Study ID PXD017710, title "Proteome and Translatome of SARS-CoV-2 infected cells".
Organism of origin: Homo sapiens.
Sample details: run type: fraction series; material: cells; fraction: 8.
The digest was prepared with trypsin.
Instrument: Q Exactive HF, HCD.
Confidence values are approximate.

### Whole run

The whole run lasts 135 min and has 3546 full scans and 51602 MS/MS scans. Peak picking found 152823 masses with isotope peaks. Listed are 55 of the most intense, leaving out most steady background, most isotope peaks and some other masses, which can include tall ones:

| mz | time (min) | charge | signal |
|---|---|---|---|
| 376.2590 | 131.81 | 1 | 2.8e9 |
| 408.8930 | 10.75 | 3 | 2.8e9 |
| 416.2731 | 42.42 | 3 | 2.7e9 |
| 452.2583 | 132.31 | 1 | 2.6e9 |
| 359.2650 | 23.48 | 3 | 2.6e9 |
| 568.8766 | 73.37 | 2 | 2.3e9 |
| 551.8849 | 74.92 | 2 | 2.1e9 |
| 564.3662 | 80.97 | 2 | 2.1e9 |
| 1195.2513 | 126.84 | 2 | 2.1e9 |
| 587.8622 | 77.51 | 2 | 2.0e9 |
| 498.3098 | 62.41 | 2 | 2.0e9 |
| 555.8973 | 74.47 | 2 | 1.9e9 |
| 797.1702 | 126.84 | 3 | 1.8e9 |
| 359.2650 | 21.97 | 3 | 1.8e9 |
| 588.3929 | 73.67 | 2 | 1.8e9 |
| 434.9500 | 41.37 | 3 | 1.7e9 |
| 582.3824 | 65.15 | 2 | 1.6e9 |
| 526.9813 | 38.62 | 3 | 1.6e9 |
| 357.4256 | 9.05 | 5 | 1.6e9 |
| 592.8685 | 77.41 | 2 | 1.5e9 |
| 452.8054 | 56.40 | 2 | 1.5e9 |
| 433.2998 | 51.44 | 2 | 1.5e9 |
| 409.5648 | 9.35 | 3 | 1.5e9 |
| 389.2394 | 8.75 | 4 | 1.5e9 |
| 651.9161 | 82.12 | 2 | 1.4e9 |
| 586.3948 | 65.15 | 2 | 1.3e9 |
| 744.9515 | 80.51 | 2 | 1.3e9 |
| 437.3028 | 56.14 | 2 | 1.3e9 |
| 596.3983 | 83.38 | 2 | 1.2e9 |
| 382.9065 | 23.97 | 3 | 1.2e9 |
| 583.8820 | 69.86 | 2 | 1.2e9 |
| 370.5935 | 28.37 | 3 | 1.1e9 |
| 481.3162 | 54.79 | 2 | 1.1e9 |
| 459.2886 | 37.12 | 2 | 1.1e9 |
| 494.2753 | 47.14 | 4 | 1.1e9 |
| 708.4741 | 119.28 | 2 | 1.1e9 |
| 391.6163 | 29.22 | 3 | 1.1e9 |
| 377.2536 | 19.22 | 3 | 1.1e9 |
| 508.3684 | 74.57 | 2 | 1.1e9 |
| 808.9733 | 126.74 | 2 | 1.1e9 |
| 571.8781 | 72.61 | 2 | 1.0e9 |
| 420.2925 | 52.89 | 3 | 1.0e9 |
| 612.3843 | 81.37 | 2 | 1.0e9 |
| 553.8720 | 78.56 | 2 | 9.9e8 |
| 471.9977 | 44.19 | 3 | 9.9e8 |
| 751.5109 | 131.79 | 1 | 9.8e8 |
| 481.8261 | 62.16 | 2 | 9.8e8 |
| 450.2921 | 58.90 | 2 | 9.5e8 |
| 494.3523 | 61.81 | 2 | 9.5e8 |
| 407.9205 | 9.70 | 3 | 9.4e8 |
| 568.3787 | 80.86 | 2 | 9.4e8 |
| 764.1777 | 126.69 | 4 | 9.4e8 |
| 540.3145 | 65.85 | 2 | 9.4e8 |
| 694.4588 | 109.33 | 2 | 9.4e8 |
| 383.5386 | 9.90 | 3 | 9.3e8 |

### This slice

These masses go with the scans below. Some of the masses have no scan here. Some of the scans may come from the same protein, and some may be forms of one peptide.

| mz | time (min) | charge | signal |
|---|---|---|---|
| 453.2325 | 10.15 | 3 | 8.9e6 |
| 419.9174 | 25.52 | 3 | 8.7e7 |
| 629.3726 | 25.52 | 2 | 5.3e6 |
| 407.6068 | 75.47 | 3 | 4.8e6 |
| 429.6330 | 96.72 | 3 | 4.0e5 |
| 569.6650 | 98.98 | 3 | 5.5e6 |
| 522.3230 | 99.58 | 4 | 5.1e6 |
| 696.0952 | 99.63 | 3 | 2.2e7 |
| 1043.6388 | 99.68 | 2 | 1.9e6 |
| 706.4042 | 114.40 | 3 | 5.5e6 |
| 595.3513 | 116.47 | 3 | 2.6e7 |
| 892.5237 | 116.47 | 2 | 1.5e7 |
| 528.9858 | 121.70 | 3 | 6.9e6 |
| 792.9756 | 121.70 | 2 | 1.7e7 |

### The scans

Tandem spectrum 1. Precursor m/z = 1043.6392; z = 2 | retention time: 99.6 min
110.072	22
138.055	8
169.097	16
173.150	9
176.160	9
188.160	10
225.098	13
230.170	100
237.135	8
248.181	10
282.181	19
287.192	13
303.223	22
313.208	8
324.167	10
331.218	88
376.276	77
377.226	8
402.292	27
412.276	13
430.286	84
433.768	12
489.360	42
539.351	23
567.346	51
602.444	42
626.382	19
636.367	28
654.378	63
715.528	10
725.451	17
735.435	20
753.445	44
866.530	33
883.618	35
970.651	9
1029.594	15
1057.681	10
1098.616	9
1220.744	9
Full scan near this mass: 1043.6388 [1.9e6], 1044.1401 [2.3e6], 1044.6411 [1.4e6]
Candidate sequences:
#1 (tmt)-TVHSVLYSSPAILLK(tmt) | 0.99
Protein: Polypeptide N-acetylgalactosaminyltransferase 3 (GALNT3, Q14435)
Peak identities:
110.072	22	imm H
138.055	8	unassigned
169.097	16	internal-PA
173.150	9	unassigned
176.160	9	unassigned
188.160	10	unassigned
225.098	13	internal-HS
230.170	100	whole tag
237.135	8	internal-VH
248.181	10	unassigned
282.181	19	internal-PAI
287.192	13	unassigned
303.223	22	a1
313.208	8	unassigned
324.167	10	internal-VHS
331.218	88	b1
376.276	77	y1
377.226	8	unassigned
402.292	27	a2
412.276	13	b2-H2O
430.286	84	b2
433.768	12	unassigned
489.360	42	y2
539.351	23	a3
567.346	51	b3
602.444	42	y3
626.382	19	a4
636.367	28	b4-H2O
654.378	63	b4
715.528	10	y4
725.451	17	a5
735.435	20	b5-H2O
753.445	44	b5
866.530	33	b6
883.618	35	y6
970.651	9	y7
1029.594	15	b7
1057.681	10	y8
1098.616	9	b8-H2O
1220.744	9	y9

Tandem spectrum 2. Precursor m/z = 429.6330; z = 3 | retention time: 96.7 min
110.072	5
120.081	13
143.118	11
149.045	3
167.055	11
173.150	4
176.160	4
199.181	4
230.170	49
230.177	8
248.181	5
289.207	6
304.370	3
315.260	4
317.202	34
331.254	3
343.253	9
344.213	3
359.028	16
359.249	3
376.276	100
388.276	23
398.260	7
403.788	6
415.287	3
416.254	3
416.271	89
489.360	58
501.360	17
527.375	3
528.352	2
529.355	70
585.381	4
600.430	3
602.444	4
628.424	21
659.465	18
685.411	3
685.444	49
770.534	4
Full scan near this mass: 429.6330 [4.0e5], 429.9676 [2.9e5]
Candidate sequences:
#1 (tmt)-SVIVGLIK(tmt) | 0.99
Protein: Ubiquitin-conjugating enzyme E2 variant 3 (UEVLD, Q8IX04)
Peak identities:
110.072	5	unassigned
120.081	13	unassigned
143.118	11	unassigned
149.045	3	unassigned
167.055	11	unassigned
173.150	4	unassigned
176.160	4	unassigned
199.181	4	unassigned
230.170	49	whole tag
230.177	8	unassigned
248.181	5	unassigned
289.207	6	a1
304.370	3	unassigned
315.260	4	unassigned
317.202	34	b1
331.254	3	unassigned
343.253	9	unassigned
344.213	3	unassigned
359.028	16	unassigned
359.249	3	y1-NH3
376.276	100	y1
388.276	23	a2
398.260	7	b2-H2O
403.788	6	unassigned
415.287	3	unassigned
416.254	3	unassigned
416.271	89	b2
489.360	58	y2
501.360	17	a3
527.375	3	unassigned
528.352	2	unassigned
529.355	70	b3
585.381	4	unassigned
600.430	3	a4
602.444	4	y3
628.424	21	b4
659.465	18	y4
685.411	3	unassigned
685.444	49	b5
770.534	4	unassigned

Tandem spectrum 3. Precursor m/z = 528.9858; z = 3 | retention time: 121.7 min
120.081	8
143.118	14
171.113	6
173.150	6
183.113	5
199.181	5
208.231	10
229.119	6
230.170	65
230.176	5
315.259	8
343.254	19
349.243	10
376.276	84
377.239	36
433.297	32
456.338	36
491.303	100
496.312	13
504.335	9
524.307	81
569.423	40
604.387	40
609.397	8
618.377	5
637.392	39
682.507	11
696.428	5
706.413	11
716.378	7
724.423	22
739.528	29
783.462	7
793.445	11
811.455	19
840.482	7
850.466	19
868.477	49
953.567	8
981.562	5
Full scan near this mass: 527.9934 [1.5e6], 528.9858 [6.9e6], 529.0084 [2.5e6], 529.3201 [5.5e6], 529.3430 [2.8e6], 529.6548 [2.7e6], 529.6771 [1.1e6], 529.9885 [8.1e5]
Candidate sequences:
#1 (tmt)-FFLSSGLIDK(tmt) | 0.99
Protein: Transmembrane protein 43 (TMEM43, Q9BTV4)
Peak identities:
120.081	8	imm F
143.118	14	internal-GL-CO
171.113	6	internal-GL
173.150	6	unassigned
183.113	5	unassigned
199.181	5	unassigned
208.231	10	unassigned
229.119	6	internal-ID
230.170	65	whole tag
230.176	5	unassigned
315.259	8	unassigned
343.254	19	unassigned
349.243	10	a1
376.276	84	y1
377.239	36	b1
433.297	32	unassigned
456.338	36	unassigned
491.303	100	y2
496.312	13	a2
504.335	9	unassigned
524.307	81	b2
569.423	40	unassigned
604.387	40	y3
609.397	8	a3
618.377	5	unassigned
637.392	39	b3
682.507	11	unassigned
696.428	5	a4
706.413	11	b4-H2O
716.378	7	unassigned
724.423	22	b4
739.528	29	unassigned
783.462	7	a5
793.445	11	b5-H2O
811.455	19	b5
840.482	7	a6
850.466	19	b6-H2O
868.477	49	b6
953.567	8	a7
981.562	5	b7

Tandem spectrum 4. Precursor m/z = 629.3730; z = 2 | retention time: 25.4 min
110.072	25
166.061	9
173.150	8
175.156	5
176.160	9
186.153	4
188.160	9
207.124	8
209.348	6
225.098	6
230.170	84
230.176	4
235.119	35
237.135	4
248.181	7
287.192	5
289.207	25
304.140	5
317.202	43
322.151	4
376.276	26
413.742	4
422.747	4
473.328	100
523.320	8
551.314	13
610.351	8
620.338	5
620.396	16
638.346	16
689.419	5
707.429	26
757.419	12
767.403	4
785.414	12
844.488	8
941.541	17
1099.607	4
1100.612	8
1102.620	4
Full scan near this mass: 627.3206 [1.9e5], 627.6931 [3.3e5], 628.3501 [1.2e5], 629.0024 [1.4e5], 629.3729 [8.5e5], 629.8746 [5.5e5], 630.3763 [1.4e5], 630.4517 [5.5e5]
Candidate sequences:
#1 (tmt)-SPHSFPK(tmt) | 0.99
Protein: Polypeptide N-acetylgalactosaminyltransferase 3 (GALNT3, Q14435)
Peak identities:
110.072	25	imm H
166.061	9	unassigned
173.150	8	unassigned
175.156	5	unassigned
176.160	9	unassigned
186.153	4	unassigned
188.160	9	unassigned
207.124	8	internal-PH-CO
209.348	6	unassigned
225.098	6	internal-HS
230.170	84	whole tag
230.176	4	unassigned
235.119	35	internal-PH
237.135	4	unassigned
248.181	7	unassigned
287.192	5	unassigned
289.207	25	a1
304.140	5	internal-PHS-H2O
317.202	43	b1
322.151	4	internal-PHS
376.276	26	y1
413.742	4	y5-H2O^2+
422.747	4	y5^2+
473.328	100	y2
523.320	8	a3
551.314	13	b3
610.351	8	a4
620.338	5	b4-H2O
620.396	16	y3
638.346	16	b4
689.419	5	y4-H2O
707.429	26	y4
757.419	12	a5
767.403	4	b5-H2O
785.414	12	b5
844.488	8	y5
941.541	17	y6
1099.607	4	unassigned
1100.612	8	unassigned
1102.620	4	unassigned

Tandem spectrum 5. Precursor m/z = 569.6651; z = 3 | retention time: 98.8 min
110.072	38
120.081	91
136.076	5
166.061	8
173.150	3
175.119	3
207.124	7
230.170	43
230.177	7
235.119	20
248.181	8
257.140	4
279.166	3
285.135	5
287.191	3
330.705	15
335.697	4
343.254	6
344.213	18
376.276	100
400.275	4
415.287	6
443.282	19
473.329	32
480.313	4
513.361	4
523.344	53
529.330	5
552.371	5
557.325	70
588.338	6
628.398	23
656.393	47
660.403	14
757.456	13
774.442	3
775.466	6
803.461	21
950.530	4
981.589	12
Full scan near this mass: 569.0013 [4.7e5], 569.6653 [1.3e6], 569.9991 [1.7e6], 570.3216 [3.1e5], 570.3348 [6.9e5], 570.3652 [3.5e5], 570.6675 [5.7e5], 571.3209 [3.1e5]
Candidate sequences:
#1 (tmt)-NVNVFFPHFK(tmt) | 0.99
Protein: Ubiquitin-conjugating enzyme E2 variant 3 (UEVLD, Q8IX04)
Peak identities:
110.072	38	imm H
120.081	91	imm F
136.076	5	unassigned
166.061	8	unassigned
173.150	3	unassigned
175.119	3	unassigned
207.124	7	internal-PH-CO
230.170	43	whole tag
230.177	7	unassigned
235.119	20	internal-PH
248.181	8	unassigned
257.140	4	internal-HF-CO
279.166	3	unassigned
285.135	5	internal-HF
287.191	3	unassigned
330.705	15	y3^2+
335.697	4	unassigned
343.254	6	unassigned
344.213	18	b1
376.276	100	y1
400.275	4	unassigned
415.287	6	a2
443.282	19	b2
473.329	32	unassigned
480.313	4	unassigned
513.361	4	unassigned
523.344	53	y2
529.330	5	a3
552.371	5	unassigned
557.325	70	b3
588.338	6	unassigned
628.398	23	a4
656.393	47	b4
660.403	14	y3
757.456	13	y4
774.442	3	unassigned
775.466	6	a5
803.461	21	b5
950.530	4	b6
981.589	12	unassigned

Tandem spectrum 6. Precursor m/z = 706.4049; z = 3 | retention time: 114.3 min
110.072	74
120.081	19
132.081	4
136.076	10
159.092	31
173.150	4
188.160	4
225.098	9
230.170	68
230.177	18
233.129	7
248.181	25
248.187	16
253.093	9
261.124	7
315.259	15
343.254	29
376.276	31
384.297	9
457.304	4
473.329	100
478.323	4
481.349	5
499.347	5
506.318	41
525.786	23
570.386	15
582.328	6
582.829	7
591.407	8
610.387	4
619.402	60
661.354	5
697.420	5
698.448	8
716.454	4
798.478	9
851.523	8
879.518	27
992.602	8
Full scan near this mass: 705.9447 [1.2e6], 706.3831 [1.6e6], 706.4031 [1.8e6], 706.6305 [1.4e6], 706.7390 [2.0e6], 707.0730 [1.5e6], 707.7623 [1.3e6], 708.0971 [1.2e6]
Candidate sequences:
#1 (tmt)-IYLPYLQNWSHPK(tmt) | 0.99
Protein: Ubiquitin-conjugating enzyme E2 variant 3 (UEVLD, Q8IX04)
Peak identities:
110.072	74	imm H
120.081	19	unassigned
132.081	4	unassigned
136.076	10	imm Y
159.092	31	imm W
173.150	4	unassigned
188.160	4	unassigned
225.098	9	internal-SH
230.170	68	whole tag
230.177	18	unassigned
233.129	7	internal-PY-CO
248.181	25	unassigned
248.187	16	unassigned
253.093	9	unassigned
261.124	7	internal-PY
315.259	15	a1
343.254	29	b1
376.276	31	y1
384.297	9	unassigned
457.304	4	unassigned
473.329	100	y2
478.323	4	a2
481.349	5	unassigned
499.347	5	unassigned
506.318	41	b2
525.786	23	unassigned
570.386	15	unassigned
582.328	6	unassigned
582.829	7	unassigned
591.407	8	a3
610.387	4	y3
619.402	60	b3
661.354	5	unassigned
697.420	5	y4
698.448	8	b4-H2O
716.454	4	b4
798.478	9	unassigned
851.523	8	a5
879.518	27	b5
992.602	8	b6

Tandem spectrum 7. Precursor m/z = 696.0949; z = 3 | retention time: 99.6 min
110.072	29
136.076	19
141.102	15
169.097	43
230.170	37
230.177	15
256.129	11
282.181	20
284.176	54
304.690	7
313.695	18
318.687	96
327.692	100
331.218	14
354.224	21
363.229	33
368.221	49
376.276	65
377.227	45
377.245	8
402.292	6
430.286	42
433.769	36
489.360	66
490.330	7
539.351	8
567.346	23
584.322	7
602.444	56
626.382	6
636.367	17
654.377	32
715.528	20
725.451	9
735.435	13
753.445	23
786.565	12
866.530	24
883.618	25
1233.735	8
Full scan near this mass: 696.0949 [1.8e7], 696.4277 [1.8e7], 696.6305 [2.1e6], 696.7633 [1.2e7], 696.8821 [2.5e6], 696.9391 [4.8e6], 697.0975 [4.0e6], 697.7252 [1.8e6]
Same neutral mass as scan 1, at another charge and at about the same time. The peaks in common include scan 1's b4, b5, b6, y1, y2, y3, y4 and y6.
Candidate sequences:
#1 (tmt)-TVHSVLYSSPAILLK(tmt) | 0.99
Protein: Polypeptide N-acetylgalactosaminyltransferase 3 (GALNT3, Q14435)
Peak identities:
110.072	29	imm H
136.076	19	imm Y
141.102	15	internal-PA-CO
169.097	43	internal-PA
230.170	37	whole tag
230.177	15	unassigned
256.129	11	internal-SPA
282.181	20	internal-PAI
284.176	54	b3^2+
304.690	7	unassigned
313.695	18	unassigned
318.687	96	b4-H2O^2+
327.692	100	b4^2+
331.218	14	b1
354.224	21	unassigned
363.229	33	unassigned
368.221	49	b5-H2O^2+
376.276	65	y1
377.227	45	b5^2+
377.245	8	unassigned
402.292	6	a2
430.286	42	b2
433.769	36	b6^2+
489.360	66	y2
490.330	7	unassigned
539.351	8	a3
567.346	23	b3
584.322	7	unassigned
602.444	56	y3
626.382	6	a4
636.367	17	b4-H2O
654.377	32	b4
715.528	20	y4
725.451	9	a5
735.435	13	b5-H2O
753.445	23	b5
786.565	12	y5
866.530	24	b6
883.618	25	y6
1233.735	8	unassigned

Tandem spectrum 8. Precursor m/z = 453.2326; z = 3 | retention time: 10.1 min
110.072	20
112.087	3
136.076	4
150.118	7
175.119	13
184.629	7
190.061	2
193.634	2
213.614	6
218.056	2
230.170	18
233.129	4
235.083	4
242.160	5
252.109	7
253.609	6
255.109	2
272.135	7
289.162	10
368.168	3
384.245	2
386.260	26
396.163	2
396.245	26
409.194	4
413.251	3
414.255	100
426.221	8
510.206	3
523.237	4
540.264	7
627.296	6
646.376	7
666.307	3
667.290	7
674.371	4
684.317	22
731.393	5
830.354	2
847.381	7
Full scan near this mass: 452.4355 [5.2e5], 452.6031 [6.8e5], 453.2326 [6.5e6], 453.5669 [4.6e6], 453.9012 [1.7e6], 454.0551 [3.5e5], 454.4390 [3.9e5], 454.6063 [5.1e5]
Candidate sequences:
#1 (tmt)-PSPYGSNHNR | 0.99
Protein: Polypeptide N-acetylgalactosaminyltransferase 3 (GALNT3, Q14435)
Peak identities:
110.072	20	imm H
112.087	3	imm R-NH3
136.076	4	imm Y
150.118	7	unassigned
175.119	13	y1
184.629	7	unassigned
190.061	2	unassigned
193.634	2	unassigned
213.614	6	y3^2+
218.056	2	unassigned
230.170	18	whole tag
233.129	4	unassigned
235.083	4	unassigned
242.160	5	unassigned
252.109	7	internal-NH
253.609	6	unassigned
255.109	2	unassigned
272.135	7	y2-NH3
289.162	10	y2
368.168	3	unassigned
384.245	2	unassigned
386.260	26	a2
396.163	2	internal-GSNH
396.245	26	b2-H2O
409.194	4	y3-NH3
413.251	3	unassigned
414.255	100	b2
426.221	8	y3
510.206	3	unassigned
523.237	4	y4-NH3
540.264	7	y4
627.296	6	y5
646.376	7	a4
666.307	3	y6-H2O
667.290	7	y6-NH3
674.371	4	b4
684.317	22	y6
731.393	5	b5
830.354	2	y7-NH3
847.381	7	y7

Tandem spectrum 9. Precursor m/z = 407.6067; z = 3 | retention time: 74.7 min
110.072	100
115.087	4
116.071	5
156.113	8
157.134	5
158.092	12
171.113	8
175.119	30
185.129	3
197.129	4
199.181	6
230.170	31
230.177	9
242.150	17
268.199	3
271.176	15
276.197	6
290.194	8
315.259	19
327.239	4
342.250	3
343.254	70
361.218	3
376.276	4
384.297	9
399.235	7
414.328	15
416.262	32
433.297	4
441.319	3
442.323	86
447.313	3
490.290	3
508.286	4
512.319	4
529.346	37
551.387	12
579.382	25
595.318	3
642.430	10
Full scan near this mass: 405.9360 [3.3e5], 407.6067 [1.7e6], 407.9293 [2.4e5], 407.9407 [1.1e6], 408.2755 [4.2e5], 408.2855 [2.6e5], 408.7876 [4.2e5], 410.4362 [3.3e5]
Candidate sequences:
#1 (tmt)-LVHIIGALR | 0.99
Protein: Transmembrane protein 43 (TMEM43, Q9BTV4)
Peak identities:
110.072	100	imm H
115.087	4	unassigned
116.071	5	unassigned
156.113	8	unassigned
157.134	5	internal-AL-CO
158.092	12	y1-NH3
171.113	8	internal-IG
175.119	30	y1
185.129	3	internal-AL
197.129	4	unassigned
199.181	6	unassigned
230.170	31	whole tag
230.177	9	unassigned
242.150	17	internal-IGA
268.199	3	unassigned
271.176	15	y2-NH3
276.197	6	unassigned
290.194	8	b3^2+
315.259	19	a1
327.239	4	unassigned
342.250	3	unassigned
343.254	70	b1
361.218	3	unassigned
376.276	4	unassigned
384.297	9	unassigned
399.235	7	y4-NH3
414.328	15	a2
416.262	32	y4
433.297	4	unassigned
441.319	3	unassigned
442.323	86	b2
447.313	3	unassigned
490.290	3	unassigned
508.286	4	unassigned
512.319	4	y5-NH3
529.346	37	y5
551.387	12	a3
579.382	25	b3
595.318	3	unassigned
642.430	10	y6

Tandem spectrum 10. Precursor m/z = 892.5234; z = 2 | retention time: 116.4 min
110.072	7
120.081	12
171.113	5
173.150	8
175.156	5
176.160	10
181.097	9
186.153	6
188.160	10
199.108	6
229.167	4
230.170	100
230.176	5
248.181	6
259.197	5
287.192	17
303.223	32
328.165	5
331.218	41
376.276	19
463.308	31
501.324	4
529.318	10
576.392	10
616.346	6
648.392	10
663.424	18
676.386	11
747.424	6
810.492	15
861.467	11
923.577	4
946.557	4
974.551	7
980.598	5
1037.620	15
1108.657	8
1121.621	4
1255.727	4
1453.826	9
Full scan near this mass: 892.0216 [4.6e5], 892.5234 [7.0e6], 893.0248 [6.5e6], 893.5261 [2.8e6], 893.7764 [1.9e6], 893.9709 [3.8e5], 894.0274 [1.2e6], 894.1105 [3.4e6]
Candidate sequences:
#1 (tmt)-TPTFAGGLFSISK(tmt) | 0.99
Protein: Polypeptide N-acetylgalactosaminyltransferase 3 (GALNT3, Q14435)
Peak identities:
110.072	7	unassigned
120.081	12	imm F
171.113	5	internal-GL
173.150	8	unassigned
175.156	5	unassigned
176.160	10	unassigned
181.097	9	internal-PT-H2O
186.153	6	unassigned
188.160	10	unassigned
199.108	6	internal-PT
229.167	4	unassigned
230.170	100	whole tag
230.176	5	unassigned
248.181	6	unassigned
259.197	5	unassigned
287.192	17	unassigned
303.223	32	a1
328.165	5	unassigned
331.218	41	b1
376.276	19	y1
463.308	31	y2
501.324	4	a3
529.318	10	b3
576.392	10	y3
616.346	6	unassigned
648.392	10	a4
663.424	18	y4
676.386	11	b4
747.424	6	b5
810.492	15	y5
861.467	11	b7
923.577	4	y6
946.557	4	a8
974.551	7	b8
980.598	5	y7
1037.620	15	y8
1108.657	8	y9
1121.621	4	b9
1255.727	4	y10
1453.826	9	y12

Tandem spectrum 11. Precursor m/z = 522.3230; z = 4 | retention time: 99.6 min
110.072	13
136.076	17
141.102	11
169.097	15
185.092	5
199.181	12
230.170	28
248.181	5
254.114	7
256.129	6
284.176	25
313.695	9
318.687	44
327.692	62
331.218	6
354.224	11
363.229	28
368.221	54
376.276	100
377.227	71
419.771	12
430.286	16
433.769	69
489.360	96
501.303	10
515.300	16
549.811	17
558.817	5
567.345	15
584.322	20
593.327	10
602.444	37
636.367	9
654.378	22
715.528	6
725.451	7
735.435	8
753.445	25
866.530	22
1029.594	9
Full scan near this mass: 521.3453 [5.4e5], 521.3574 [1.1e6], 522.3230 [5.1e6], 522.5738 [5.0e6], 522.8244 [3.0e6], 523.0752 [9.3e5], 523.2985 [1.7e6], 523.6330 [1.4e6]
Same neutral mass as scan 7, in a different charge state and at about the same time. Recurring here: that scan's b5, b5^2+, b6, b6^2+, y1, y2, y3 and y4.
Candidate sequences:
#1 (tmt)-TVHSVLYSSPAILLK(tmt) | 0.99
Protein: Polypeptide N-acetylgalactosaminyltransferase 3 (GALNT3, Q14435)
Peak identities:
110.072	13	imm H
136.076	17	imm Y
141.102	11	internal-PA-CO
169.097	15	internal-PA
185.092	5	internal-SP
199.181	12	unassigned
230.170	28	whole tag
248.181	5	unassigned
254.114	7	unassigned
256.129	6	internal-SPA
284.176	25	b3^2+
313.695	9	unassigned
318.687	44	b4-H2O^2+
327.692	62	b4^2+
331.218	6	b1
354.224	11	unassigned
363.229	28	unassigned
368.221	54	b5-H2O^2+
376.276	100	y1
377.227	71	b5^2+
419.771	12	unassigned
430.286	16	b2
433.769	69	b6^2+
489.360	96	y2
501.303	10	unassigned
515.300	16	b7^2+
549.811	17	b8-H2O^2+
558.817	5	b8^2+
567.345	15	b3
584.322	20	unassigned
593.327	10	b9-H2O^2+
602.444	37	y3
636.367	9	b4-H2O
654.378	22	b4
715.528	6	y4
725.451	7	a5
735.435	8	b5-H2O
753.445	25	b5
866.530	22	b6
1029.594	9	b7

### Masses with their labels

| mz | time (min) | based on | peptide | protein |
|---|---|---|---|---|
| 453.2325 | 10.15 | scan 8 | (tmt)-PSPYGSNHNR | GALNT3 |
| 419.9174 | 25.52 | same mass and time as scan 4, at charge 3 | (tmt)-SPHSFPK(tmt) | GALNT3 |
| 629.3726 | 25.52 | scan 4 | (tmt)-SPHSFPK(tmt) | GALNT3 |
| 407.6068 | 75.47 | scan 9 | (tmt)-LVHIIGALR | TMEM43 |
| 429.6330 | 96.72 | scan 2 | (tmt)-SVIVGLIK(tmt) | UEVLD |
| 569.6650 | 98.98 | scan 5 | (tmt)-NVNVFFPHFK(tmt) | UEVLD |
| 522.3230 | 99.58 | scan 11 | (tmt)-TVHSVLYSSPAILLK(tmt) | GALNT3 |
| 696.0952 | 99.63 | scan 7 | (tmt)-TVHSVLYSSPAILLK(tmt) | GALNT3 |
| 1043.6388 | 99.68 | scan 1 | (tmt)-TVHSVLYSSPAILLK(tmt) | GALNT3 |
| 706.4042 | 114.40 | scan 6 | (tmt)-IYLPYLQNWSHPK(tmt) | UEVLD |
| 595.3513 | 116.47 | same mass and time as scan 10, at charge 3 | (tmt)-TPTFAGGLFSISK(tmt) | GALNT3 |
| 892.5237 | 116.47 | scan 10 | (tmt)-TPTFAGGLFSISK(tmt) | GALNT3 |
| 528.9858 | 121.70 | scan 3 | (tmt)-FFLSSGLIDK(tmt) | TMEM43 |
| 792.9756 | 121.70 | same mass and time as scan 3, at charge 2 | (tmt)-FFLSSGLIDK(tmt) | TMEM43 |

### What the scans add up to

- Scans 1, 4, 7, 8, 10 and 11: 4 peptides of Polypeptide N-acetylgalactosaminyltransferase 3 (GALNT3, Q14435). These scans cover residues 204-218, 319-328, 359-371 and 421-427 of its 633 residues.
- Scans 2, 5 and 6: 3 peptides of Ubiquitin-conjugating enzyme E2 variant 3 (UEVLD, Q8IX04). These scans cover residues 27-36 and 109-129 of its 471 residues.
- Scans 3 and 9: 2 peptides of Transmembrane protein 43 (TMEM43, Q9BTV4). These scans cover residues 88-96 and 190-199 of its 400 residues.